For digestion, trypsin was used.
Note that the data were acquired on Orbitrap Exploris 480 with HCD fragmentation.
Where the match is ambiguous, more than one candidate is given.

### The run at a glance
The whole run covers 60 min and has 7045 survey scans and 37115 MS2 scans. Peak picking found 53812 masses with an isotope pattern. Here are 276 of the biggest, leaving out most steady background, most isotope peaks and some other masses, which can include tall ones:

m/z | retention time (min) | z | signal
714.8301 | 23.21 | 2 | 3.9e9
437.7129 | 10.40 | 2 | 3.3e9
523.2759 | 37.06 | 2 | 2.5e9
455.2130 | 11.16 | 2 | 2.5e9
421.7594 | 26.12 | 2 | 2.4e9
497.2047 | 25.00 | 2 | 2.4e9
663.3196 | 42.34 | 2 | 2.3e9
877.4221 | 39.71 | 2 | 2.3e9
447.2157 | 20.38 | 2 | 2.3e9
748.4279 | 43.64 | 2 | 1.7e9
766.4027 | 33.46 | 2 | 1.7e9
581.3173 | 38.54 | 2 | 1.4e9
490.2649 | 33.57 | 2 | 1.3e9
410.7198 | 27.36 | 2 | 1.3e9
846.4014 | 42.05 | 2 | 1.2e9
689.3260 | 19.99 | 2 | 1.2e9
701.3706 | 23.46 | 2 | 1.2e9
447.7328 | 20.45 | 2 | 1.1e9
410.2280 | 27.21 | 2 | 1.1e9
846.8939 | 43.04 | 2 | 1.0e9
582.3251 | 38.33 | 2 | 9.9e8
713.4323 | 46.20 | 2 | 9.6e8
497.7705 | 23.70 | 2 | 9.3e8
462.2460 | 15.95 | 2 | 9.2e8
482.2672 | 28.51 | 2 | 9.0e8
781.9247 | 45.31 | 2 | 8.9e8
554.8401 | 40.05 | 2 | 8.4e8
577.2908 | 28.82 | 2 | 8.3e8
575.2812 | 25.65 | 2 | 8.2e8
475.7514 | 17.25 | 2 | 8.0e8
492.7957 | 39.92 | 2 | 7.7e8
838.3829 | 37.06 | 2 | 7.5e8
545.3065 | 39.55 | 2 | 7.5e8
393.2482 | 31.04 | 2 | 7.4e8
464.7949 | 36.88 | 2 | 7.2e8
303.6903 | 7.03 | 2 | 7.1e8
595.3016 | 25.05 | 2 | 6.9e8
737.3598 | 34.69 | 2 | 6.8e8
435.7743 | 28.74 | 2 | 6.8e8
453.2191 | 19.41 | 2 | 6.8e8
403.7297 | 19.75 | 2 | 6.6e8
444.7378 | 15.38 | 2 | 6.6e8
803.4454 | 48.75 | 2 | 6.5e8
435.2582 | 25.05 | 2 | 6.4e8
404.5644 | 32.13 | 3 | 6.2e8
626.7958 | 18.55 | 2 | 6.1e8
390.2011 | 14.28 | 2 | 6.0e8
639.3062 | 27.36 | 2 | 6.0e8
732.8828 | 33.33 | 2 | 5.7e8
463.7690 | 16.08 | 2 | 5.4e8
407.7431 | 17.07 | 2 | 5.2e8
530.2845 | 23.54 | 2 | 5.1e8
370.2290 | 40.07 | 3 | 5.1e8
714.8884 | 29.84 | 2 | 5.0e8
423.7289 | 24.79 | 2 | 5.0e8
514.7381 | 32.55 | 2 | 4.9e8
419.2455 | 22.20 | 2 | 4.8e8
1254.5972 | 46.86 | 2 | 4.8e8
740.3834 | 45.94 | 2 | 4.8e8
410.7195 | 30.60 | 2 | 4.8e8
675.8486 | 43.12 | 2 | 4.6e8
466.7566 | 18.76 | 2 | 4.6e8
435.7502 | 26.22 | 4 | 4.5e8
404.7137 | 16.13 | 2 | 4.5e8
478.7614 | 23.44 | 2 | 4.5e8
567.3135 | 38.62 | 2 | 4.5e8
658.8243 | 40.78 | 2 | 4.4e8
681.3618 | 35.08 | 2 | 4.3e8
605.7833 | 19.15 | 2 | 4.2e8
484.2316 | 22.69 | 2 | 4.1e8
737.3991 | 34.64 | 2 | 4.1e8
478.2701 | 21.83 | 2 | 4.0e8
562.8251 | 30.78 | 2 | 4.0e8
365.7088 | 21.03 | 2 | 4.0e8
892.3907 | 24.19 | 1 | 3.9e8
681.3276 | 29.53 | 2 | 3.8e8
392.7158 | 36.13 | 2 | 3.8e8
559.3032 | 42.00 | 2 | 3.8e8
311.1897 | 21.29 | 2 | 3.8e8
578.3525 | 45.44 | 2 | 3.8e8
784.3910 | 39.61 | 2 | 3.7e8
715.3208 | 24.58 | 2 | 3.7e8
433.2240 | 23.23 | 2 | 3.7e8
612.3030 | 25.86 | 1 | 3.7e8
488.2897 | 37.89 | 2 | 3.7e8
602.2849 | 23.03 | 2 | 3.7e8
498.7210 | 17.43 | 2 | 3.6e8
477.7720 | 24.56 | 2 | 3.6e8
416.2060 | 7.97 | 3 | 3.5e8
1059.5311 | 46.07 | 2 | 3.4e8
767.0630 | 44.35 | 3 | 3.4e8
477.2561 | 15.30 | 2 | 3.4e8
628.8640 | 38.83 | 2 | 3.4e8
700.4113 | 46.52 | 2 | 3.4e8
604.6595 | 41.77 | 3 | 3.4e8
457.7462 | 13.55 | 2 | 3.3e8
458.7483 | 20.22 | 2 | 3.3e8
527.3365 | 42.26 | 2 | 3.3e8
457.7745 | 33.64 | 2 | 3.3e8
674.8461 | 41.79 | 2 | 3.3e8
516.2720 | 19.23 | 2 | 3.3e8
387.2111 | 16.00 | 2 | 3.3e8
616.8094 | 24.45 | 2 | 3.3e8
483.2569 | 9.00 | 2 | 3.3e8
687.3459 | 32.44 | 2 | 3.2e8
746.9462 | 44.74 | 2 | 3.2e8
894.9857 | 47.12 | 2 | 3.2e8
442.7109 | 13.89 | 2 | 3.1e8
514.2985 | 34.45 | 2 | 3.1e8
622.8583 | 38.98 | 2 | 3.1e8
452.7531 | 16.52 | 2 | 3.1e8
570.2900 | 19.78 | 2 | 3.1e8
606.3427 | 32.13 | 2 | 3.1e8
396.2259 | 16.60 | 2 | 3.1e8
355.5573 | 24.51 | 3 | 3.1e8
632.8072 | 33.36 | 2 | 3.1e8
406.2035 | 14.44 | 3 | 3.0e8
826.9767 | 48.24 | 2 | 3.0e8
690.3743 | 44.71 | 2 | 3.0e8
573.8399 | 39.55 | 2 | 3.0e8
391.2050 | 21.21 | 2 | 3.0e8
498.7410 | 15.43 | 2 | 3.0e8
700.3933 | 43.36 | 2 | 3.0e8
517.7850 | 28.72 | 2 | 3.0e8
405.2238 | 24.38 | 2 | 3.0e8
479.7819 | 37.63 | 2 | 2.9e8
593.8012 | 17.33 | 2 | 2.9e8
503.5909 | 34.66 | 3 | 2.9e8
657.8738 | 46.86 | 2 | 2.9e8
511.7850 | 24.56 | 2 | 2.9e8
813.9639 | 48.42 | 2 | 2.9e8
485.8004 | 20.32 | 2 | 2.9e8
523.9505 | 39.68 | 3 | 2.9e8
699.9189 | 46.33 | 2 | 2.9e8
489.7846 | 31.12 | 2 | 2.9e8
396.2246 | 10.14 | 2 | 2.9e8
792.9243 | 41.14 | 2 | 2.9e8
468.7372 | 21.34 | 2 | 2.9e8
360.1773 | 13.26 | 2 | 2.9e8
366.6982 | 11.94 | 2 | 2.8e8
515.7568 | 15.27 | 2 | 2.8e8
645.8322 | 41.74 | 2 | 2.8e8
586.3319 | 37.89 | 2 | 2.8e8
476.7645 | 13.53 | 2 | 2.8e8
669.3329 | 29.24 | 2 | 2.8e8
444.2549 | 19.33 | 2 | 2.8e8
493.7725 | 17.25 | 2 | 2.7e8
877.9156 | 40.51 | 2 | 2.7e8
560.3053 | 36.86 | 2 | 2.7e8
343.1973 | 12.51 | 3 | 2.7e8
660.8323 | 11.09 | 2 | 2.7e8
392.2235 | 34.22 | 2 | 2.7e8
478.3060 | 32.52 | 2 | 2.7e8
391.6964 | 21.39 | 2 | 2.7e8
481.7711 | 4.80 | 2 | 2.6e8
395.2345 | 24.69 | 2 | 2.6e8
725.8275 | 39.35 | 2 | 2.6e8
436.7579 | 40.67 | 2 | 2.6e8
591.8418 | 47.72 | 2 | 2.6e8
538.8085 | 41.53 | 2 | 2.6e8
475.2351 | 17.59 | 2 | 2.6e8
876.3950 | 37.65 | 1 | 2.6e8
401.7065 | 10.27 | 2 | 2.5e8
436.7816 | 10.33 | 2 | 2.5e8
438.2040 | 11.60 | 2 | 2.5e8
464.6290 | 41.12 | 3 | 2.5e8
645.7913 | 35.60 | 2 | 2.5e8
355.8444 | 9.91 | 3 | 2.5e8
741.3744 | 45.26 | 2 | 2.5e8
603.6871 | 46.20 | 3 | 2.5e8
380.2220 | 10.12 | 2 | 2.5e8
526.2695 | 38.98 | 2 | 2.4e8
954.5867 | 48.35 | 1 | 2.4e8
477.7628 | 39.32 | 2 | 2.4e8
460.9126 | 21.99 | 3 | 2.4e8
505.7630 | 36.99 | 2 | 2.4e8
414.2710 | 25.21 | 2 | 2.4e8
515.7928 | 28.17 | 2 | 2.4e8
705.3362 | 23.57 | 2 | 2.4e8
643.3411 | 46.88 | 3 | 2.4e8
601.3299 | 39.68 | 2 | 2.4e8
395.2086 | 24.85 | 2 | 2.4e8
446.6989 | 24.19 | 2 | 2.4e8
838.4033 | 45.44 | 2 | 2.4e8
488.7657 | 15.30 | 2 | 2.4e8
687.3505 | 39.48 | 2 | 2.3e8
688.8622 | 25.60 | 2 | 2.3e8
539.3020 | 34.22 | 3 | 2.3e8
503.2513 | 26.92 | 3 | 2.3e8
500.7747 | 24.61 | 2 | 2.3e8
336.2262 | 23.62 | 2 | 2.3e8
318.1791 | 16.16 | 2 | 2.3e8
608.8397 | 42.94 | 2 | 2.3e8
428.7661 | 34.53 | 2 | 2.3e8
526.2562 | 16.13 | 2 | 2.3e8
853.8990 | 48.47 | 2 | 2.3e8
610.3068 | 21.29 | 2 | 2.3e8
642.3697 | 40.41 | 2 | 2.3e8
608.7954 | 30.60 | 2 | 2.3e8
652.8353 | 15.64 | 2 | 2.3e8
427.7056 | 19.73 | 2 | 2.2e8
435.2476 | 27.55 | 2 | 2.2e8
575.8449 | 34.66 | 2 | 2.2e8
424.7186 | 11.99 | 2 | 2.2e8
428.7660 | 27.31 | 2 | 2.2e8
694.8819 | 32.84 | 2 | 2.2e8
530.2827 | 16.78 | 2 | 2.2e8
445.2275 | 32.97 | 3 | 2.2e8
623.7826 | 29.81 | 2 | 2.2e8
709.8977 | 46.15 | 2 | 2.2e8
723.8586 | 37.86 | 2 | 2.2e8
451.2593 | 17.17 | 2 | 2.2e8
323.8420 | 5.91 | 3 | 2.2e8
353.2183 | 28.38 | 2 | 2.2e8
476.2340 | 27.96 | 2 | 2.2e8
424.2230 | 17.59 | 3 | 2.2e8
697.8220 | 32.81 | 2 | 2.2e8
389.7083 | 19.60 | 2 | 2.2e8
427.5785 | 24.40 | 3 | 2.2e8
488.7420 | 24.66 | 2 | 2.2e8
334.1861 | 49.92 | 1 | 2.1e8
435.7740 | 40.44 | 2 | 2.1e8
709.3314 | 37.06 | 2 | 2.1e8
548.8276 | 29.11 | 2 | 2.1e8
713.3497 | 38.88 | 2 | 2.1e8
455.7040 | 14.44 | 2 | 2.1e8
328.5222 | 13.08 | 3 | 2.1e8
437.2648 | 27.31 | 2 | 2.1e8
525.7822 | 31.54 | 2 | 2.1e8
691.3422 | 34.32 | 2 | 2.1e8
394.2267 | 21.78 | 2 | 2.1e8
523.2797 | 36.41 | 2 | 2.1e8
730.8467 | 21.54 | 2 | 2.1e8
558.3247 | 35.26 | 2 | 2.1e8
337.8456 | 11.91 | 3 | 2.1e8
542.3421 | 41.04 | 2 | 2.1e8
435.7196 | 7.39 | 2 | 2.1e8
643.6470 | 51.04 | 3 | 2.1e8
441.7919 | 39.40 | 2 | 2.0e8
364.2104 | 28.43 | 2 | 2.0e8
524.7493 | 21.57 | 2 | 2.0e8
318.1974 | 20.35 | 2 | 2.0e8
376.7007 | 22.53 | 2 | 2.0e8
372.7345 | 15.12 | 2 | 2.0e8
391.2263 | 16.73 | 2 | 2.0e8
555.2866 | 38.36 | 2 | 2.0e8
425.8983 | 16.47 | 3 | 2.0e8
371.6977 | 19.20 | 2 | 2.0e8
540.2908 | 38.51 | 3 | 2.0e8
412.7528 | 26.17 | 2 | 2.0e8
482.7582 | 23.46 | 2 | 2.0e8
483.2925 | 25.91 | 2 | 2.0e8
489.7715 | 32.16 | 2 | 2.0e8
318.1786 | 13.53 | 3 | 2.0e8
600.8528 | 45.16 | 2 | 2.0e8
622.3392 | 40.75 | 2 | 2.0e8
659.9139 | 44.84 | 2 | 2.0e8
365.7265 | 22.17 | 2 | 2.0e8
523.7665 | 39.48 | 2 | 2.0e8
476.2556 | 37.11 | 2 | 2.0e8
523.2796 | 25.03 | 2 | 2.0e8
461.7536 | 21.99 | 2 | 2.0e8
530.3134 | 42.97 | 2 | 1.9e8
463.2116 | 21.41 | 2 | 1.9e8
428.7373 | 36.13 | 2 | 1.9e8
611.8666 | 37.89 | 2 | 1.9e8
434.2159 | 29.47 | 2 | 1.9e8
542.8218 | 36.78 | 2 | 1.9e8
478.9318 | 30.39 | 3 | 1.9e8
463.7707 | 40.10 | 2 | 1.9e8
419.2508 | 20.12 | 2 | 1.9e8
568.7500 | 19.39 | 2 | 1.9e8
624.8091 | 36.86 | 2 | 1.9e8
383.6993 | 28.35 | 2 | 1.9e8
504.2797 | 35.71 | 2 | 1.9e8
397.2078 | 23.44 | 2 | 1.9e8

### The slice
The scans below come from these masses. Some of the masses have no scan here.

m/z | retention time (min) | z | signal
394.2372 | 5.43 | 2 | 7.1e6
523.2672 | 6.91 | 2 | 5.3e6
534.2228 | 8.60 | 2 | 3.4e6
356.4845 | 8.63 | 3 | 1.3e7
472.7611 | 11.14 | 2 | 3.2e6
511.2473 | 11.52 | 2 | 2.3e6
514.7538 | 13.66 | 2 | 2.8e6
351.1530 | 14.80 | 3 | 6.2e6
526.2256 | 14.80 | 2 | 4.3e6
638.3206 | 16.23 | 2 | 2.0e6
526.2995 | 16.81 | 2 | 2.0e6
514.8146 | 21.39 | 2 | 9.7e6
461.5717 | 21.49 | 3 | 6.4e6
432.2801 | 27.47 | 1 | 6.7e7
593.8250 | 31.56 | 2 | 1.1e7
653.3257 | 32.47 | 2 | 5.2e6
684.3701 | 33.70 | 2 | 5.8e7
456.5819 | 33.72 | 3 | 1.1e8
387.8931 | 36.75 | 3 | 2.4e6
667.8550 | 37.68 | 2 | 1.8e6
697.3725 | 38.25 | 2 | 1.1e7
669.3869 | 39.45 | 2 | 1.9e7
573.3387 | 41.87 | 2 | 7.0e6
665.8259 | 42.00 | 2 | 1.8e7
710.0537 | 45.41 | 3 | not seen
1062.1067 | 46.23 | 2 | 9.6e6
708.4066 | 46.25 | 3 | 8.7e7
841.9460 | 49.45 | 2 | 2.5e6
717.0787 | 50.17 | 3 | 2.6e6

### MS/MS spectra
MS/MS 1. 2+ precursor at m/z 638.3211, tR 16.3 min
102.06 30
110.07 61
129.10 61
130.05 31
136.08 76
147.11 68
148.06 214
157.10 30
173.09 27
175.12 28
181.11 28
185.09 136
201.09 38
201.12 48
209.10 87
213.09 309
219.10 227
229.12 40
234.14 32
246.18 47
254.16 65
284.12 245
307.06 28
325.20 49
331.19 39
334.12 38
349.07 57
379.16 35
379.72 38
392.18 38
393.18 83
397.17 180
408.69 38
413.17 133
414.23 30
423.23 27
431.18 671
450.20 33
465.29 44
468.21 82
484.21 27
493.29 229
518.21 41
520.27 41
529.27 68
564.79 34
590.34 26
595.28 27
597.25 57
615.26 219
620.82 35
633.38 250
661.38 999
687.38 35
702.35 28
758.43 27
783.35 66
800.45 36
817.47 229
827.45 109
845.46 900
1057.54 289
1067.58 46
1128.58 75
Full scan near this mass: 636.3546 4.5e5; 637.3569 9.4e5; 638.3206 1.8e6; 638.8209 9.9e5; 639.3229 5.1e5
Possible sequences:
1. RPAPAPAPSPDAE (confidence 99%)
Explained peaks: 102.06: E immonium | 130.05: y1-H2O+ | 148.06: y1+ | 157.10: int(PS-CO) | 185.09: int(PS) | 201.09: y2-H2O+ | 213.09: int(PD) | 219.10: y2+ | 254.16: b2+ | 284.12: int(PDA) | 325.20: b3+ | 331.19: b7++ | 334.12: y3+ | 379.72: b8++ | 397.17: int(PSPD) | 413.17: y4-H2O+ | 414.23: b9-H2O++ | 423.23: b9++ | 431.18: y4+ | 465.29: a5+ | 468.21: int(PSPDA) | 493.29: b5+ | 518.21: y5+ | 520.27: b11-H2O++ | 529.27: b11++ | 564.79: b12++ | 590.34: b6+ | 597.25: y6-H2O+ | 615.26: y6+ | 633.38: a7+ | 661.38: b7+ | 758.43: b8+ | 783.35: y8+ | 817.47: a9+ | 827.45: b9-H2O+ | 845.46: b9+ | 1057.54: b11+ | 1128.58: b12+

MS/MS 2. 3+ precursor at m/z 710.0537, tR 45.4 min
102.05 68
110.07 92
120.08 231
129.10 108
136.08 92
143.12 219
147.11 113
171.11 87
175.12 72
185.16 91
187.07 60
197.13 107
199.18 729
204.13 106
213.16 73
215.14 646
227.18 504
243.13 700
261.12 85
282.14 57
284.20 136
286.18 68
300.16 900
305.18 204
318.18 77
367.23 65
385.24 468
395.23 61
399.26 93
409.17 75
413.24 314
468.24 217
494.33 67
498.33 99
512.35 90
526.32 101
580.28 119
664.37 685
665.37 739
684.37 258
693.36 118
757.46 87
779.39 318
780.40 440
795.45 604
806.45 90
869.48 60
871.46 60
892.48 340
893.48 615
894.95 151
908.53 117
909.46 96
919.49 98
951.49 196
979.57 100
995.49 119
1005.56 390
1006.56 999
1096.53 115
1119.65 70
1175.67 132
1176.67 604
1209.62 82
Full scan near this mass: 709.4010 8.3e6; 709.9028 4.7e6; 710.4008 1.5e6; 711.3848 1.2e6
Possible sequences:
1. LLISGNAHLITPYNVIM(ox)DK (confidence 90%)
Explained peaks: 110.07: H immonium | 129.10: y1-H2O+ | 136.08: Y immonium | 147.11: y1+ | 199.18: a2+ | 227.18: b2+ | 409.17: y3+ | 806.45: b8+ | 894.95: y16++ | 919.49: y17-CH4SO++ | 951.49: y17++ | 995.49: y8+ | 1096.53: y9+ | 1209.62: y10+
Likely also present: LEGILLDPVYTGK (2+), giving 204.13: y2+ | 243.13: b2+ | 300.16: b3+ | 305.18: y3+ | 413.24: b4+ | 468.24: y4+ | 526.32: b5+ | 664.37: y6+ | 779.39: y7+ | 892.48: y8+ | 1005.56: y9+ | 1175.67: y11+

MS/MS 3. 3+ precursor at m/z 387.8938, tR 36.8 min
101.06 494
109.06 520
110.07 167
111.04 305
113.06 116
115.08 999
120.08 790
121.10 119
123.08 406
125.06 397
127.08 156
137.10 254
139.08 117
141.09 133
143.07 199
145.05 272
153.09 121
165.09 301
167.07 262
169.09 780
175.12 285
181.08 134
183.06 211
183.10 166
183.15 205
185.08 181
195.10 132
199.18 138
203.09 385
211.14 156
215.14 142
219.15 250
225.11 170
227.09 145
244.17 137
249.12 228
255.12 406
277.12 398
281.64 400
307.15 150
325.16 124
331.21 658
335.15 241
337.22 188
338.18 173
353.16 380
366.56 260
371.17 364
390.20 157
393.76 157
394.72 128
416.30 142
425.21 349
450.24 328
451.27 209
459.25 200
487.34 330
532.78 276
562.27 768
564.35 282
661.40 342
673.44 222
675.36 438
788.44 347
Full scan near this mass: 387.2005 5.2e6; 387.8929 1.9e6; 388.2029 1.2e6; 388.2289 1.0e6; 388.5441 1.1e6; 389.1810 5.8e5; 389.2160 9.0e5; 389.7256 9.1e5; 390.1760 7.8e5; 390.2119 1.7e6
Possible sequences:
1. M(ox)DIISVALKR (confidence 90%)
Explained peaks: 175.12: y1+ | 244.17: y4++ | 337.22: y6++ | 366.56: parent-CH4SO+++ | 393.76: y7++ | 416.30: y3+ | 487.34: y4+ | 673.44: y6+
Likely also present: VFELIHSYR (3+), giving 338.18: y2+ | 425.21: y3+ | 562.27: y4+ | 675.36: y5+ | 788.44: y6+

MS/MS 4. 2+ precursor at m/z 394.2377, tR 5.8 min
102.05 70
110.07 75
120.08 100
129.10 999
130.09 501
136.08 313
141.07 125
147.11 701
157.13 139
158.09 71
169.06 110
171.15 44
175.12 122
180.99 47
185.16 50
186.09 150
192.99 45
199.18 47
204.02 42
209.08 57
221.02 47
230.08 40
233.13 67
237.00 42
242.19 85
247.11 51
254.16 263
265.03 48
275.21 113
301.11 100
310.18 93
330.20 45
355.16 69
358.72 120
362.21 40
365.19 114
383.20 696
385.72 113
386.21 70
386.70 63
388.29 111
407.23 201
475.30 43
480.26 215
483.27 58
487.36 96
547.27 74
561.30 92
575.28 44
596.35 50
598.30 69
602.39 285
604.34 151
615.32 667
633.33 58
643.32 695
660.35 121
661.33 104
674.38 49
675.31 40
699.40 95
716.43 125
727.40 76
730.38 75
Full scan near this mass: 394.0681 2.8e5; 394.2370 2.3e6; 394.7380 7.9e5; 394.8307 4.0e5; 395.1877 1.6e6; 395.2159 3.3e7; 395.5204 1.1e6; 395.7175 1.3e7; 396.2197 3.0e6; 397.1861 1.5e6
Possible sequences:
1. ANDVLKK (confidence 99%)
Explained peaks: 129.10: y1-H2O+ | 130.09: y1-NH3+ | 147.11: y1+ | 158.09: a2+ | 169.06: b2-NH3+ | 186.09: b2+ | 275.21: y2+ | 301.11: b3+ | 358.72: y6++ | 385.72: parent-NH3++ | 388.29: y3+ | 487.36: y4+ | 602.39: y5+ | 699.40: y6-NH3+ | 716.43: y6+

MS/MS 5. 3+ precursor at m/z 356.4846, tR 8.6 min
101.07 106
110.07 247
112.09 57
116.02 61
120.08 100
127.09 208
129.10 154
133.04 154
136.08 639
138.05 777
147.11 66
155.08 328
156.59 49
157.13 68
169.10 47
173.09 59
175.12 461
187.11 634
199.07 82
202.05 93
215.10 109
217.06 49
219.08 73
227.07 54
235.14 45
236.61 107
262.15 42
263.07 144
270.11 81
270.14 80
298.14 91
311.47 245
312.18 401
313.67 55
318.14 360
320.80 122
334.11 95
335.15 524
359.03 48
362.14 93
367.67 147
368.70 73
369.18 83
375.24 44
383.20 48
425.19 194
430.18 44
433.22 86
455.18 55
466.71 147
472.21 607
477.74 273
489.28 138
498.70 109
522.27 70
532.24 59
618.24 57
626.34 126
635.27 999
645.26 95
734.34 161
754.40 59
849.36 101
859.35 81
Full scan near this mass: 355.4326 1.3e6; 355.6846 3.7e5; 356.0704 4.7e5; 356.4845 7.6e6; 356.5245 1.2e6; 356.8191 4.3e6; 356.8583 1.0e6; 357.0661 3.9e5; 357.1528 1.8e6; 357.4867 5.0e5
Possible sequences:
1. AM(ox)DVYC(cam)HR (confidence 99%)
Explained peaks: 110.07: H immonium | 112.09: R-NH3 immonium | 133.04: C(cam) immonium | 136.08: Y immonium | 155.08: b2-CH4SO+ | 156.59: y2++ | 175.12: y1+ | 187.11: int(DV-CO) | 215.10: int(DV) | 219.08: b2+ | 236.61: y3++ | 263.07: int(M(ox)D) | 270.11: b3-CH4SO+ | 312.18: y2+ | 318.14: y4++ | 334.11: b3+ | 335.15: parent-CH4SO+++ | 362.14: int(M(ox)DV) | 367.67: y5++ | 425.19: y6++ | 455.18: y3-NH3+ | 466.71: y7-CH4SO++ | 472.21: y3+ | 498.70: y7++ | 532.24: b5-CH4SO+ | 618.24: y4-NH3+ | 635.27: y4+ | 734.34: y5+ | 849.36: y6+

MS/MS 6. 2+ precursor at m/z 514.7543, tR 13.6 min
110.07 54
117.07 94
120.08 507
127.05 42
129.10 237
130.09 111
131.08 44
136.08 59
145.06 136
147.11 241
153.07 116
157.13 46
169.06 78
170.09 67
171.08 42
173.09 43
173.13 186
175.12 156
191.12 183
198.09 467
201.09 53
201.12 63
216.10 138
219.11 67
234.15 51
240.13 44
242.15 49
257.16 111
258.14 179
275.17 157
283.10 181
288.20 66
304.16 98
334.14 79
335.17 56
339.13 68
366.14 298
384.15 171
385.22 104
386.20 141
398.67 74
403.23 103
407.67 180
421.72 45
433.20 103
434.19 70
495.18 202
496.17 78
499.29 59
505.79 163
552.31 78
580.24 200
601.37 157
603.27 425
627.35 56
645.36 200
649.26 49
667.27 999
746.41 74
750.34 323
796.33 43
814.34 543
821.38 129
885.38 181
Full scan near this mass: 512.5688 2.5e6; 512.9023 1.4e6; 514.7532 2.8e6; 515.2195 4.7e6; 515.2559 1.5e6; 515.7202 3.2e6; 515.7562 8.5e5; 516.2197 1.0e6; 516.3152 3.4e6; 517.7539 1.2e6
Possible sequences:
1. (pyro)-QGNTELQQK (confidence 99%)
Explained peaks: 129.10: y1-H2O+ | 130.09: y1-NH3+ | 147.11: y1+ | 169.06: b2+ | 257.16: y2-H2O+ | 258.14: y2-NH3+ | 275.17: y2+ | 283.10: b3+ | 366.14: b4-H2O+ | 384.15: b4+ | 385.22: y3-H2O+ | 386.20: y3-NH3+ | 403.23: y3+ | 421.72: y7-H2O++ | 495.18: b5-H2O+ | 496.17: b5-NH3+ | 499.29: y4-NH3+ | 627.35: y5-H2O+ | 645.36: y5+ | 746.41: y6+
Likely also present: GSAFSM(ox)EER (2+), giving 145.06: b2+ | 175.12: y1+ | 216.10: b3+ | 304.16: y2+ | 433.20: y3+ | 580.24: y4+ | 667.27: y5+ | 814.34: y6+ | 885.38: y7+

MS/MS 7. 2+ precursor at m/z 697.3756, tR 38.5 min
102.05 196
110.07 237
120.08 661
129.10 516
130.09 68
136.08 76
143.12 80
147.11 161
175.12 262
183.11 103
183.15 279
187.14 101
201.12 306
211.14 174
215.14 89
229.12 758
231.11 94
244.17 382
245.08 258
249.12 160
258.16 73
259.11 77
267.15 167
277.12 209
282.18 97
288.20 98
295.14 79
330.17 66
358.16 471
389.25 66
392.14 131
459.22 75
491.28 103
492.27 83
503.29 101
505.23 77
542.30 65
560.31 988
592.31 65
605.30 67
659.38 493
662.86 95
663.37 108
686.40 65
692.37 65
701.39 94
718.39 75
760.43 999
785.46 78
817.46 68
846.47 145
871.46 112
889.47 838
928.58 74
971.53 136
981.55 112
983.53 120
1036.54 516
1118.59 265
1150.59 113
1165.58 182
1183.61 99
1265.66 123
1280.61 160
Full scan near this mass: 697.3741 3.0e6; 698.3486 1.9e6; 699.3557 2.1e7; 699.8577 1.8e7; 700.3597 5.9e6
Possible sequences:
1. (+26)-ALAEHGIVFGEPK (confidence 65%)
Explained peaks: 102.05: E immonium | 110.07: H immonium | 120.08: F immonium | 129.10: y1-H2O+ | 130.09: y1-NH3+ | 147.11: y1+ | 183.15: a2+ | 211.14: b2+ | 244.17: y2+ | 282.18: b3+ | 492.27: y9++ | 592.31: y11++ | 605.30: b6+ | 718.39: b7+ | 817.46: b8+ | 846.47: y8+ | 983.53: y9+ | 1150.59: b11+ | 1183.61: y11+

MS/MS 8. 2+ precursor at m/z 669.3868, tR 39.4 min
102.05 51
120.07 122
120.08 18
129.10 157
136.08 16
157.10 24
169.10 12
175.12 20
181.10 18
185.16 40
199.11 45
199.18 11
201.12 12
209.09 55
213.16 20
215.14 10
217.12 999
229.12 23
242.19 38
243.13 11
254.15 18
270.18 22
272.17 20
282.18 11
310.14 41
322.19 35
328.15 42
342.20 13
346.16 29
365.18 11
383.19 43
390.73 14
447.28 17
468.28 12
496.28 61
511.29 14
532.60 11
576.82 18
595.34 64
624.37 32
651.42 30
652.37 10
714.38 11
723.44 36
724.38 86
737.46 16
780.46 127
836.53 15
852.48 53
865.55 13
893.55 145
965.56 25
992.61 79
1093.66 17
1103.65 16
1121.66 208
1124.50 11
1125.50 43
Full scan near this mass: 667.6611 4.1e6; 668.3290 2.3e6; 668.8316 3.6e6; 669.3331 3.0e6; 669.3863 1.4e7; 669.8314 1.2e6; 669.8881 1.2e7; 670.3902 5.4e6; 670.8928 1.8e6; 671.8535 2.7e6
Possible sequences:
1. GVLKPGVELVEPT (confidence 99%)
Explained peaks: 102.05: y1-H2O+ | 120.07: y1+ | 129.10: a2+ | 157.10: b2+ | 185.16: int(VL-CO) | 199.11: y2-H2O+ | 201.12: int(VE-CO) | 213.16: int(VL) | 215.14: int(EL-CO) | 217.12: y2+ | 229.12: int(VE) | 242.19: a3+ | 243.13: int(EL) | 254.15: int(PGV) | 270.18: b3+ | 328.15: y3-H2O+ | 342.20: int(VEL) | 346.16: y3+ | 383.19: int(PGVE) | 390.73: b8++ | 447.28: b9++ | 496.28: int(PGVEL) | 595.34: int(PGVELV) | 651.42: b7+ | 780.46: b8+ | 865.55: a9+ | 893.55: b9+ | 992.61: b10+ | 1093.66: a11+ | 1103.65: b11-H2O+ | 1121.66: b11+

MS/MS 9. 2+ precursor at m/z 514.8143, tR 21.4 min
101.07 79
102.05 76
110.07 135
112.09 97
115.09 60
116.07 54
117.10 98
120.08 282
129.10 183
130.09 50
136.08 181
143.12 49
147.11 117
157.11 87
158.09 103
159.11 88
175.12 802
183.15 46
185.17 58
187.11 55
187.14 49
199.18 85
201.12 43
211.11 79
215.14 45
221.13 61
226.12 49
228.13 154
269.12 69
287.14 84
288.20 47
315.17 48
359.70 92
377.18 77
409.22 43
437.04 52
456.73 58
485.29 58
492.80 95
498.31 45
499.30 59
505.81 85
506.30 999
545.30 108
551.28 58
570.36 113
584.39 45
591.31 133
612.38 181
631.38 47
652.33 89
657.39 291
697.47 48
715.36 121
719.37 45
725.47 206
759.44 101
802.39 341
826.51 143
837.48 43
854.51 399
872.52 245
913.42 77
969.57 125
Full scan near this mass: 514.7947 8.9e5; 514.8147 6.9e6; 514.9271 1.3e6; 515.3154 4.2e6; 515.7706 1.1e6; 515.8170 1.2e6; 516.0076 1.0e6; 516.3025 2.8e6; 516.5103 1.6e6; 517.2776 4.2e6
Possible sequences:
1. RLQTIIER (confidence 99%)
Explained peaks: 101.07: Q immonium | 102.05: E immonium | 112.09: R-NH3 immonium | 157.11: y1-H2O+ | 158.09: y1-NH3+ | 175.12: y1+ | 187.14: int(TI-CO) | 215.14: int(TI) | 287.14: y2-NH3+ | 499.30: b4+ | 505.81: parent-H2O++ | 506.30: parent-NH3++ | 584.39: a5+ | 612.38: b5+ | 631.38: y5+ | 697.47: a6+ | 725.47: b6+ | 759.44: y6+ | 826.51: a7+ | 837.48: b7-NH3+ | 854.51: b7+ | 872.52: y7+

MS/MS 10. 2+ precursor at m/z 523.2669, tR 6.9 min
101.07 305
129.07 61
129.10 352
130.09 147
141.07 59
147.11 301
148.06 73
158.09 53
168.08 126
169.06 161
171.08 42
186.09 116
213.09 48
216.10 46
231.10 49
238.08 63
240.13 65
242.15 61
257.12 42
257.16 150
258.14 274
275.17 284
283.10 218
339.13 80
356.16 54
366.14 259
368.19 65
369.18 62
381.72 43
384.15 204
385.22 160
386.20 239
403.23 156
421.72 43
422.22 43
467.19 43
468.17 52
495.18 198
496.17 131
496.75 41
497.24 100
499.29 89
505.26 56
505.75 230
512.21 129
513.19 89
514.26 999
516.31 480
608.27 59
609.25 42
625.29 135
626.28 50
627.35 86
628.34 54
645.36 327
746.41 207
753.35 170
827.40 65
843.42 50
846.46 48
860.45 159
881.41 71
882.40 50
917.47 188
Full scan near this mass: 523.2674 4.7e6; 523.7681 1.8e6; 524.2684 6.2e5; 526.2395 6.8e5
Against scan 6, the neutral mass is about 17.03 Da heavier. Recurring here: that scan's y1+, y2+, y3+, y5+ and y6+. Moved by the same mass: that scan's b2+ to 186.09.
Possible sequences:
1. QGNTELQQK (confidence 99%)
Explained peaks: 101.07: a1+ | 129.10: y1-H2O+ | 130.09: y1-NH3+ | 147.11: y1+ | 158.09: a2+ | 168.08: b2-H2O+ | 169.06: b2-NH3+ | 186.09: b2+ | 213.09: int(TE-H2O) | 216.10: int(NT) | 231.10: int(TE) | 242.15: int(LQ) | 257.12: int(QQ) | 257.16: y2-H2O+ | 258.14: y2-NH3+ | 275.17: y2+ | 283.10: b3-NH3+ | 384.15: b4-NH3+ | 385.22: y3-H2O+ | 386.20: y3-NH3+ | 403.23: y3+ | 421.72: y7-H2O++ | 422.22: y7-NH3++ | 499.29: y4-NH3+ | 512.21: b5-H2O+ | 513.19: b5-NH3+ | 514.26: parent-H2O++ | 516.31: y4+ | 625.29: b6-H2O+ | 626.28: b6-NH3+ | 627.35: y5-H2O+ | 628.34: y5-NH3+ | 645.36: y5+ | 746.41: y6+ | 753.35: b7-H2O+ | 843.42: y7-NH3+ | 860.45: y7+ | 881.41: b8-H2O+ | 882.40: b8-NH3+ | 917.47: y8+

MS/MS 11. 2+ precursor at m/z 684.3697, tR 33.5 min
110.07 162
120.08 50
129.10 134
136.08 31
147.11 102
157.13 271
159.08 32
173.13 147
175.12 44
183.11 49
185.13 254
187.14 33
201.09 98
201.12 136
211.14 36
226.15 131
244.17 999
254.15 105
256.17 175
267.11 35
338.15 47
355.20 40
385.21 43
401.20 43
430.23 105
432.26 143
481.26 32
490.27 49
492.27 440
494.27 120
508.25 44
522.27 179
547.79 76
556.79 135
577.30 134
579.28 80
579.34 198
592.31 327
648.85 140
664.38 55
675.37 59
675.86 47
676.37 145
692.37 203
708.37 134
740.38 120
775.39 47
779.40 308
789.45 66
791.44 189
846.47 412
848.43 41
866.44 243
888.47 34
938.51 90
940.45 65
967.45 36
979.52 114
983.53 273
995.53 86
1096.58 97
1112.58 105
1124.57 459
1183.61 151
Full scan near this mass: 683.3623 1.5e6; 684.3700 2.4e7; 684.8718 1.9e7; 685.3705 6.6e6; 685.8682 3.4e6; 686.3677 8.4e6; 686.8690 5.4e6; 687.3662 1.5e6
Possible sequences:
1. ALAEHGIVFGEPK (confidence 99%)
Explained peaks: 110.07: H immonium | 120.08: F immonium | 129.10: y1-H2O+ | 147.11: y1+ | 157.13: a2+ | 185.13: b2+ | 201.09: int(AE) | 226.15: y2-H2O+ | 244.17: y2+ | 256.17: b3+ | 267.11: int(EH) | 338.15: int(AEH) | 355.20: y3-H2O+ | 385.21: b4+ | 430.23: y4+ | 492.27: y9++ | 494.27: a5+ | 522.27: b5+ | 547.79: y10-H2O++ | 556.79: y10++ | 577.30: y5+ | 579.28: b6+ | 592.31: y11++ | 648.85: y12++ | 664.38: a7+ | 675.37: parent-H2O++ | 676.37: y6+ | 692.37: b7+ | 789.45: y7+ | 791.44: b8+ | 846.47: y8+ | 938.51: b9+ | 983.53: y9+ | 995.53: b10+ | 1096.58: a11+ | 1112.58: y10+ | 1124.57: b11+ | 1183.61: y11+

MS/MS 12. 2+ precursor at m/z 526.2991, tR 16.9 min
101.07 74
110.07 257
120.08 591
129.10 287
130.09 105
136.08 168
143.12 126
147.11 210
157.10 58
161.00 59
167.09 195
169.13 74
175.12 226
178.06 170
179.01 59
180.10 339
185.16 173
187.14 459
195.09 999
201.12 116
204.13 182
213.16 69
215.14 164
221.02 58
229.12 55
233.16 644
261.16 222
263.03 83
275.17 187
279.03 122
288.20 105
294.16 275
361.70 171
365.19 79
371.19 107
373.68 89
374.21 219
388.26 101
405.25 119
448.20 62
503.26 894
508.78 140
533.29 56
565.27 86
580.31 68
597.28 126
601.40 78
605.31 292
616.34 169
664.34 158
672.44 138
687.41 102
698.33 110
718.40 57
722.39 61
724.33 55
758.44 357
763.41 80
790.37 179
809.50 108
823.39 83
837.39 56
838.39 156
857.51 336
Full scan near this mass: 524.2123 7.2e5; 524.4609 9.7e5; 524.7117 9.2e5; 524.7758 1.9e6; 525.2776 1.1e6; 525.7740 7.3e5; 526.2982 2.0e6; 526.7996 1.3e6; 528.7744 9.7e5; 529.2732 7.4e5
Possible sequences:
1. GHVAAEVIAGK (confidence 99%)
Explained peaks: 110.07: H immonium | 129.10: y1-H2O+ | 130.09: y1-NH3+ | 147.11: y1+ | 167.09: a2+ | 195.09: b2+ | 204.13: y2+ | 275.17: y3+ | 294.16: b3+ | 365.19: b4+ | 371.19: int(VAAE) | 388.26: y4+ | 565.27: b6+ | 664.34: b7+ | 687.41: y7+ | 758.44: y8+ | 857.51: y9+

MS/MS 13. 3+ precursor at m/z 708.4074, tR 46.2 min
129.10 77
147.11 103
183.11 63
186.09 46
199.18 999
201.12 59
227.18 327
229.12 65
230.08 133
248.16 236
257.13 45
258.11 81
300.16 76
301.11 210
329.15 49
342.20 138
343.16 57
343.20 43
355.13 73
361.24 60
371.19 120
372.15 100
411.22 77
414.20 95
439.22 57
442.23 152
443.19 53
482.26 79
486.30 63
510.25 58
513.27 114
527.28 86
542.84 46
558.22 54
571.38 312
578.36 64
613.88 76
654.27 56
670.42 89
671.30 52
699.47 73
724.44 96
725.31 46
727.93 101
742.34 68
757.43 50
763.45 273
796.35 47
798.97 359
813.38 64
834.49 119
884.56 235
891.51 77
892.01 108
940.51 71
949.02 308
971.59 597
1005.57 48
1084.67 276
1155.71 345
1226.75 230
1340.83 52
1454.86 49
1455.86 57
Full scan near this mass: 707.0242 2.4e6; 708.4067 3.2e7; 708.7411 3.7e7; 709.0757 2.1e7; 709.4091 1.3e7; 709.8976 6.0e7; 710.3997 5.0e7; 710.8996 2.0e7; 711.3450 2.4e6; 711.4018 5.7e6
Possible sequences:
1. LLDNAAADLAAISGQKPLITK (confidence 99%)
Explained peaks: 129.10: y1-H2O+ | 147.11: y1+ | 183.11: int(IS-H2O) | 186.09: int(NA) | 199.18: a2+ | 201.12: int(IS) | 227.18: b2+ | 229.12: int(LD) | 230.08: int(DN) | 248.16: y2+ | 257.13: int(NAA) | 258.11: int(AAD) | 300.16: int(ADL) | 301.11: int(DNA) | 329.15: int(AAAD) | 342.20: b3+ | 343.16: int(LDN) | 343.20: int(AAIS) | 361.24: y3+ | 371.19: int(AADL) | 372.15: int(DNAA) | 414.20: int(LDNA) | 439.22: b4-NH3+ | 486.30: y9++ | 510.25: b5-NH3+ | 527.28: b5+ | 542.84: y10++ | 571.38: y5+ | 578.36: y11++ | 613.88: y12++ | 670.42: y13++ | 699.47: y6+ | 727.93: y14++ | 763.45: y15++ | 798.97: y16++ | 834.49: y17++ | 884.56: y8+ | 891.51: y18++ | 892.01: y18++ isotope | 940.51: y19-NH3++ | 949.02: y19++ | 971.59: y9+ | 1005.57: y20++ | 1084.67: y10+ | 1155.71: y11+ | 1226.75: y12+ | 1454.86: y14+ | 1455.86: y14+ isotope

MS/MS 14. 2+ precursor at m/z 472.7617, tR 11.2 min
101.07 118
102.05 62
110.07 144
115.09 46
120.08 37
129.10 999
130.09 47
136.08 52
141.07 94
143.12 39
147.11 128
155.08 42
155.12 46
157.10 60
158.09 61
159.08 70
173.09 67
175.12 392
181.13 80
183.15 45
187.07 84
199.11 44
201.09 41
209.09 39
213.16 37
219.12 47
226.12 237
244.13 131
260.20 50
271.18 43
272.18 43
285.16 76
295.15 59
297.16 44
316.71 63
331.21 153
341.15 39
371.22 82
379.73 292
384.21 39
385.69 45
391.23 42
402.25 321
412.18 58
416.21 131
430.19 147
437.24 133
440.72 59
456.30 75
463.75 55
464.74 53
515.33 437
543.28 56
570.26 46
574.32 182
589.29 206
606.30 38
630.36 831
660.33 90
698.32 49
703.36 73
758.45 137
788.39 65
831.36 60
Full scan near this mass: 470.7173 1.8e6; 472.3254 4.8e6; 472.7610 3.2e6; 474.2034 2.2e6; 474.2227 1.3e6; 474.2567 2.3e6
Possible sequences:
1. ADKDLAGVR (confidence 99%)
Explained peaks: 129.10: int(GV-CO) | 157.10: int(GV) | 158.09: y1-NH3+ | 159.08: a2+ | 175.12: y1+ | 187.07: b2+ | 244.13: int(DK) | 297.16: b3-H2O+ | 331.21: y3+ | 371.22: y7-NH3++ | 379.73: y7++ | 402.25: y4+ | 412.18: b4-H2O+ | 430.19: b4+ | 437.24: y8++ | 463.75: parent-H2O++ | 515.33: y5+ | 543.28: b5+ | 630.36: y6+ | 758.45: y7+

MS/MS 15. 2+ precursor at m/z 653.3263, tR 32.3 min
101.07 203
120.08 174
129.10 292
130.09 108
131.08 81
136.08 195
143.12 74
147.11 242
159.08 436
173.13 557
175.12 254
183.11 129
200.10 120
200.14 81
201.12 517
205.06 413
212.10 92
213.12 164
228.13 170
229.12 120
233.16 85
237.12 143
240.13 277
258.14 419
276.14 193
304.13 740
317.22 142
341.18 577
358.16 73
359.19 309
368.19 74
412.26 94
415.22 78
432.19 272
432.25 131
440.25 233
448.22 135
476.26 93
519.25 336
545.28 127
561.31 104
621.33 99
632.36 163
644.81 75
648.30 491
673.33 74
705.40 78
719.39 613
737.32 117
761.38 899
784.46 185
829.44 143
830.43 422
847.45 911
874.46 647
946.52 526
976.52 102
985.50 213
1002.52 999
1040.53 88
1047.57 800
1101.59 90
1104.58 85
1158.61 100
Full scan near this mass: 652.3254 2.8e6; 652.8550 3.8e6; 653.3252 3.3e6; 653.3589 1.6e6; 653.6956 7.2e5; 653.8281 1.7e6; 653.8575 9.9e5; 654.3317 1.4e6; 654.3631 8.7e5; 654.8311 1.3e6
Possible sequences:
1. M(ox)GVQILEASADR (confidence 99%)
Explained peaks: 101.07: Q immonium | 175.12: y1+ | 205.06: b2+ | 240.13: b3-CH4SO+ | 276.14: a3+ | 304.13: b3+ | 368.19: b4-CH4SO+ | 432.19: b4+ | 448.22: y4+ | 519.25: y5+ | 545.28: b5+ | 621.33: parent-CH4SO++ | 644.81: parent-NH3++ | 648.30: y6+ | 761.38: y7+ | 874.46: y8+ | 985.50: y9-NH3+ | 1002.52: y9+ | 1101.59: y10+ | 1158.61: y11+
Likely also present: TGVTVQSSLDAVK (2+), giving 147.11: y1+ | 159.08: b2+ | 258.14: b3+ | 317.22: y3+ | 359.19: b4+ | 432.25: y4+ | 632.36: y6+ | 719.39: y7+ | 847.45: y8+ | 946.52: y9+ | 1047.57: y10+

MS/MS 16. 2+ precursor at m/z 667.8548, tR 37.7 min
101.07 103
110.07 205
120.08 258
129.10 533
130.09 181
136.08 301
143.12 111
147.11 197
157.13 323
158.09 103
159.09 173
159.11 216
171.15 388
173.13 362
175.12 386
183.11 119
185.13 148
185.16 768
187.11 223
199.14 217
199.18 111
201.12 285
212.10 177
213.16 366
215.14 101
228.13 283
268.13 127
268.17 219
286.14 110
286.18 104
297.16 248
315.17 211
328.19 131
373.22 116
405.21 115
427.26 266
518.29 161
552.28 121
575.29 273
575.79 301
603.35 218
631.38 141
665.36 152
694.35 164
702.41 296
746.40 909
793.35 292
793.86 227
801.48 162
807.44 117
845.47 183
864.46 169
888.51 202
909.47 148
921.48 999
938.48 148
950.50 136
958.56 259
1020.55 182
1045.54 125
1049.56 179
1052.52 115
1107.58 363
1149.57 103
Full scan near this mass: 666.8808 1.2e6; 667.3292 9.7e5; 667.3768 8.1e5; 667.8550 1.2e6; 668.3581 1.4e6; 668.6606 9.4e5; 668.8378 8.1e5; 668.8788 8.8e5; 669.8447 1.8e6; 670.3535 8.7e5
Possible sequences:
1. LNSVGAQIETFR (confidence 99%)
Explained peaks: 101.07: Q immonium | 120.08: F immonium | 158.09: y1-NH3+ | 175.12: y1+ | 228.13: b2+ | 297.16: b3-H2O+ | 315.17: b3+ | 552.28: y4+ | 665.36: y5+ | 864.46: y7+ | 921.48: y8+ | 1020.55: y9+ | 1107.58: y10+

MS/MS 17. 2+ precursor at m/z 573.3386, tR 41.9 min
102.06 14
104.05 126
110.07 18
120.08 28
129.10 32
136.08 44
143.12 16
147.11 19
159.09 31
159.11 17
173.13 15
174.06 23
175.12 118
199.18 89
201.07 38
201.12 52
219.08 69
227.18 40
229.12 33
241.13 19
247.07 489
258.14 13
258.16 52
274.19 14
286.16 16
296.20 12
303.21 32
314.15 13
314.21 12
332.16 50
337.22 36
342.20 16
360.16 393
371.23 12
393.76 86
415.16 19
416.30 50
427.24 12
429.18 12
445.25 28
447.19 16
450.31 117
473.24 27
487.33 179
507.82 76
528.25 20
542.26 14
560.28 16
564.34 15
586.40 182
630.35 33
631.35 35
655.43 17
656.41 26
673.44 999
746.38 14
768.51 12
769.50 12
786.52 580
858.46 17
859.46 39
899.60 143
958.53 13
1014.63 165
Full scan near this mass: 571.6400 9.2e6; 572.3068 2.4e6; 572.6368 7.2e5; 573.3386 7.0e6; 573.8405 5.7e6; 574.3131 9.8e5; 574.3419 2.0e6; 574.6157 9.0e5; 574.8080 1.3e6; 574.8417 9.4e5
Relative to scan 3, the neutral mass is about 16.00 Da lighter. Recurring here: scan 3's y1+, y3+, y4+, y6+, y6++ and y7++.
Possible sequences:
1. MDIISVALKR (confidence 99%)
Explained peaks: 104.05: M immonium | 173.13: int(IS-CO) | 175.12: y1+ | 199.18: int(II-CO) | 201.12: int(IS) | 219.08: a2+ | 227.18: int(II) | 229.12: int(DI) | 247.07: b2+ | 258.14: int(SVA) | 296.20: int(IIS-H2O) | 303.21: y2+ | 314.21: int(IIS) | 332.16: a3+ | 337.22: y6++ | 342.20: int(DII) | 360.16: b3+ | 371.23: int(ISVA) | 393.76: y7++ | 416.30: y3+ | 445.25: a4+ | 450.31: y8++ | 473.24: b4+ | 487.33: y4+ | 507.82: y9++ | 542.26: b5-H2O+ | 560.28: b5+ | 564.34: parent-H2O++ | 586.40: y5+ | 655.43: y6-H2O+ | 656.41: y6-NH3+ | 673.44: y6+ | 768.51: y7-H2O+ | 769.50: y7-NH3+ | 786.52: y7+ | 899.60: y8+ | 1014.63: y9+

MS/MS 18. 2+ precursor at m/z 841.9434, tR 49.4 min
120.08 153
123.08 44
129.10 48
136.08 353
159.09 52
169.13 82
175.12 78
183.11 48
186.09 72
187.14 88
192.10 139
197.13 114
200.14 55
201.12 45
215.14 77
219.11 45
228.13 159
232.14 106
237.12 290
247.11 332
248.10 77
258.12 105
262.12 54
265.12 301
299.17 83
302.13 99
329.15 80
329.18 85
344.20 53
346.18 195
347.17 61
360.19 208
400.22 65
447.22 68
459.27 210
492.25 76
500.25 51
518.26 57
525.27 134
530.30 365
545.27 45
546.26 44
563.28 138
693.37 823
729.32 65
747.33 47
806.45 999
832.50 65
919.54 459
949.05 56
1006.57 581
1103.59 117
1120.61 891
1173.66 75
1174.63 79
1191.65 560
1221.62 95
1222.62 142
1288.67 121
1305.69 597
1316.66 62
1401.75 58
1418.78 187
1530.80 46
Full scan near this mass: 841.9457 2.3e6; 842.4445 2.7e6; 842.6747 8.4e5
Possible sequences: unassigned

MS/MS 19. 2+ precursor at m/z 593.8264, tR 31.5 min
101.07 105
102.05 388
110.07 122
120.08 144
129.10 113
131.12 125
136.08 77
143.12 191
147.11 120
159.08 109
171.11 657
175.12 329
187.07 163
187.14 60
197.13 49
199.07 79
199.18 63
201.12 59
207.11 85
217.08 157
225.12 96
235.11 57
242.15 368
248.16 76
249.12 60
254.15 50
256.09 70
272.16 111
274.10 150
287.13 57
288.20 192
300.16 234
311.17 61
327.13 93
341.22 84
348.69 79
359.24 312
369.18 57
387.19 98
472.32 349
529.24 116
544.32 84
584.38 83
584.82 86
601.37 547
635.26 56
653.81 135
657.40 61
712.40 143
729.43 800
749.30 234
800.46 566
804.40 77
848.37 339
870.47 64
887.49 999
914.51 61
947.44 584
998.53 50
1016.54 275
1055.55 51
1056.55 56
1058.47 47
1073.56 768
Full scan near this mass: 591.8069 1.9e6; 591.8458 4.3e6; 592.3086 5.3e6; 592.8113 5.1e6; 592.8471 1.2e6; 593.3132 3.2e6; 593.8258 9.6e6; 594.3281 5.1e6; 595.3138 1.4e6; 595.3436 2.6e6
Possible sequences:
1. LGESAQELALR (confidence 99%)
Explained peaks: 101.07: Q immonium | 102.05: E immonium | 143.12: a2+ | 159.08: int(SA) | 171.11: b2+ | 175.12: y1+ | 187.07: int(GE) | 199.07: int(ES-H2O) | 217.08: int(ES) | 256.09: int(GES-H2O) | 272.16: a3+ | 274.10: int(GES) | 287.13: int(SAQ) | 288.20: y2+ | 300.16: b3+ | 359.24: y3+ | 369.18: b4-H2O+ | 387.19: b4+ | 472.32: y4+ | 584.82: parent-H2O++ | 601.37: y5+ | 712.40: y6-NH3+ | 729.43: y6+ | 800.46: y7+ | 870.47: y8-NH3+ | 887.49: y8+ | 998.53: y9-H2O+ | 1016.54: y9+ | 1055.55: y10-H2O+ | 1056.55: y10-H2O+ isotope | 1073.56: y10+

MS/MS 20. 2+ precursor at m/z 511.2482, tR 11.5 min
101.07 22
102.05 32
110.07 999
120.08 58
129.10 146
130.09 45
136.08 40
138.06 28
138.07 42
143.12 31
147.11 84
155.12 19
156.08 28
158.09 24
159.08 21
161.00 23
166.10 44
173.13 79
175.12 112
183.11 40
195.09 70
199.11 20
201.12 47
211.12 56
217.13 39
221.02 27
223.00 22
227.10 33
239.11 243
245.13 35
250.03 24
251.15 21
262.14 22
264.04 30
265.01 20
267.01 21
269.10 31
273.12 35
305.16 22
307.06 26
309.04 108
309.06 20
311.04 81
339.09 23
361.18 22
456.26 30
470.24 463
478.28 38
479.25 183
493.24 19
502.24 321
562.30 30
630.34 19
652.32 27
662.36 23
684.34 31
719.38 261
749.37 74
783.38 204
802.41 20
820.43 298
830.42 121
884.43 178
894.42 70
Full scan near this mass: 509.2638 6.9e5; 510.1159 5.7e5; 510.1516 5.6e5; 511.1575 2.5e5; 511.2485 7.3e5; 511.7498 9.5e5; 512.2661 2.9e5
Possible sequences:
1. HTGGTM(ox)VFR (confidence 90%)
Explained peaks: 110.07: H immonium | 120.08: F immonium | 158.09: y1-NH3+ | 159.08: int(TG) | 175.12: y1+ | 211.12: a2+ | 239.11: b2+ | 305.16: y2-NH3+ | 479.25: parent-CH4SO++ | 502.24: parent-H2O++ | 652.32: y5-NH3+ | 662.36: y6-CH4SO+ | 719.38: y7-CH4SO+ | 783.38: y7+ | 820.43: y8-CH4SO+ | 884.43: y8+

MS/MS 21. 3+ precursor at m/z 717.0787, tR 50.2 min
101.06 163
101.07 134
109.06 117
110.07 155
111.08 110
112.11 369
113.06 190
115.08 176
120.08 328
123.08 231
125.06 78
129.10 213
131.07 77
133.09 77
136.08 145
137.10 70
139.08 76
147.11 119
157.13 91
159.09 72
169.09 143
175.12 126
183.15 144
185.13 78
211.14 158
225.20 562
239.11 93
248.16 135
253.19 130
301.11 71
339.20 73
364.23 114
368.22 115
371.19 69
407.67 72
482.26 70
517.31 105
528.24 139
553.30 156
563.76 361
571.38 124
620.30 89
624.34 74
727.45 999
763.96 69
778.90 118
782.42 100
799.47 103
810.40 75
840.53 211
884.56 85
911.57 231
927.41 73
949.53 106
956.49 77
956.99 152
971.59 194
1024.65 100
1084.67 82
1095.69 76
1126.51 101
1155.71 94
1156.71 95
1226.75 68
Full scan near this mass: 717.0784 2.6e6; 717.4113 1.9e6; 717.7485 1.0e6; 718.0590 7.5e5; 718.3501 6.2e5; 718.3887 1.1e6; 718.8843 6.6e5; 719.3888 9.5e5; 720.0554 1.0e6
Relative to scan 13, this peptide measures about 26.01 Da heavier. The peaks in common include that scan's y1+, y2+, y5+, y8+, y9+, y10+, y11+ and y12+. Moved by the same mass: scan 13's b2+ to 253.19, b3+ to 368.22, b5+ to 553.30.
Possible sequences:
1. (+26)-LLDNAAADLAAISGQKPLITK (confidence 85%)
Explained peaks: 101.07: Q immonium | 112.11: a1+ | 129.10: y1-H2O+ | 147.11: y1+ | 225.20: a2+ | 248.16: y2+ | 253.19: b2+ | 301.11: int(DNA) | 368.22: b3+ | 371.19: int(AADL) | 482.26: b4+ | 553.30: b5+ | 571.38: y5+ | 624.34: b6+ | 810.40: b8+ | 884.56: y8+ | 971.59: y9+ | 1084.67: y10+ | 1155.71: y11+ | 1156.71: y11+ isotope | 1226.75: y12+

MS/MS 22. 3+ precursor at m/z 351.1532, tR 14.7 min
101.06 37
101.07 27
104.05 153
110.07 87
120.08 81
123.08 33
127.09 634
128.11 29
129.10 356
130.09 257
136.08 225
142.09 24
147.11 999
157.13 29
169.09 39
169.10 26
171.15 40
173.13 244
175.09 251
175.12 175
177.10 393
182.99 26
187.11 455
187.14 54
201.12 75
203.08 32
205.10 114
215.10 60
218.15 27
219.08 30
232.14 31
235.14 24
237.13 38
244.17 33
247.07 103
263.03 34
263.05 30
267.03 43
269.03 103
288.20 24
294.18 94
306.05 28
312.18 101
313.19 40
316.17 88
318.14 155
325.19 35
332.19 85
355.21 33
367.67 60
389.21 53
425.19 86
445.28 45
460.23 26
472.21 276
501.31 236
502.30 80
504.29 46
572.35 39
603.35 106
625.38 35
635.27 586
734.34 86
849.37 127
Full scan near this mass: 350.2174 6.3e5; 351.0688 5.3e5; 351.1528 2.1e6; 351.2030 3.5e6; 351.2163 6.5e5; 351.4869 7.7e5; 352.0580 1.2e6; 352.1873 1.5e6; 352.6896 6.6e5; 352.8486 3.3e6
Relative to scan 5, this peptide measures about 15.99 Da lighter. The peaks in common include that scan's y2+, y3+, y4+, y4++, y5+, y5++, y6+ and y6++. Shifted by that mass: scan 5's b2+ to 203.08.
Possible sequences:
1. AMDVYC(cam)HR (confidence 99%)
Explained peaks: 104.05: M immonium | 110.07: H immonium | 136.08: Y immonium | 175.09: a2+ | 175.12: y1+ | 203.08: b2+ | 312.18: y2+ | 318.14: y4++ | 367.67: y5++ | 425.19: y6++ | 472.21: y3+ | 635.27: y4+ | 734.34: y5+ | 849.37: y6+

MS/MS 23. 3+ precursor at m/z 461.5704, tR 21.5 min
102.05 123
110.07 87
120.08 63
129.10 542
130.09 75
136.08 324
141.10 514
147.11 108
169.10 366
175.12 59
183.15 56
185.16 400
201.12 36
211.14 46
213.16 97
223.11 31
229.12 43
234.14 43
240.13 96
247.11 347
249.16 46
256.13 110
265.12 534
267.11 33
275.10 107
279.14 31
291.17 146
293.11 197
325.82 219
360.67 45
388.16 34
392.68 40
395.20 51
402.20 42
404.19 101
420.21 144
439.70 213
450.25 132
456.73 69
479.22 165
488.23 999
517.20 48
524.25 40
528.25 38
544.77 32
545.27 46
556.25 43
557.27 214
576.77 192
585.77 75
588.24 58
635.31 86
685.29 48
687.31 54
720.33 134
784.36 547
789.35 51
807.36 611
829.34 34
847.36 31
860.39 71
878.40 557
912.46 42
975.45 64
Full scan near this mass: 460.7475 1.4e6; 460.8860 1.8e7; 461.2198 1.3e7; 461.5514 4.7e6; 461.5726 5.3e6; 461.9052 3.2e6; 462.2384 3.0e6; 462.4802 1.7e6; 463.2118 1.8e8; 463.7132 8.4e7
Possible sequences:
1. LVEEKPYEGYR (confidence 99%)
Explained peaks: 102.05: E immonium | 136.08: Y immonium | 175.12: y1+ | 185.16: a2+ | 213.16: b2+ | 291.17: b5-H2O++ | 392.68: y6++ | 395.20: y3+ | 456.73: y7++ | 524.25: y4+ | 576.77: y9-H2O++ | 585.77: y9++ | 635.31: y10++ | 687.31: y5+ | 784.36: y6+ | 912.46: y7+

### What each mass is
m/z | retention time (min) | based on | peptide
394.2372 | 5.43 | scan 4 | ANDVLKK
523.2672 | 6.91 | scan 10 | QGNTELQQK
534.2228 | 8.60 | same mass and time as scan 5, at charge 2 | AM(ox)DVYC(cam)HR
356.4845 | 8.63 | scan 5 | AM(ox)DVYC(cam)HR
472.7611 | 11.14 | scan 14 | ADKDLAGVR
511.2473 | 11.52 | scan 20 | HTGGTM(ox)VFR
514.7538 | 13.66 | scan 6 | (pyro)-QGNTELQQK
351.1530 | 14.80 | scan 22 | AMDVYC(cam)HR
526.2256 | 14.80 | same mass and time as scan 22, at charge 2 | AMDVYC(cam)HR
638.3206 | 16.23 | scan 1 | RPAPAPAPSPDAE
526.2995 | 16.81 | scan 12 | GHVAAEVIAGK
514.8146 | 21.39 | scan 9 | RLQTIIER
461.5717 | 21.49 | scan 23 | LVEEKPYEGYR
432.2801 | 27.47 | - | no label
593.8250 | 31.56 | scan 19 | LGESAQELALR
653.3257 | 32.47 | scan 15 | M(ox)GVQILEASADR
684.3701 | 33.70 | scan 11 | ALAEHGIVFGEPK
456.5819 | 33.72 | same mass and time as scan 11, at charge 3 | ALAEHGIVFGEPK
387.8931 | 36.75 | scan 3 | M(ox)DIISVALKR
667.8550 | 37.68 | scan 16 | LNSVGAQIETFR
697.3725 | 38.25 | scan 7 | (+26)-ALAEHGIVFGEPK (uncertain)
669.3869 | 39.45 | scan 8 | GVLKPGVELVEPT
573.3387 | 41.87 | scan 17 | MDIISVALKR
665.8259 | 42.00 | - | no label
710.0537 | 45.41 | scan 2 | LLISGNAHLITPYNVIM(ox)DK
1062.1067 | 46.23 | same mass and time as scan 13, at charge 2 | LLDNAAADLAAISGQKPLITK
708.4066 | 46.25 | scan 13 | LLDNAAADLAAISGQKPLITK
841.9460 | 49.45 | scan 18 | no label
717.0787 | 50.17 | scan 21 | (+26)-LLDNAAADLAAISGQKPLITK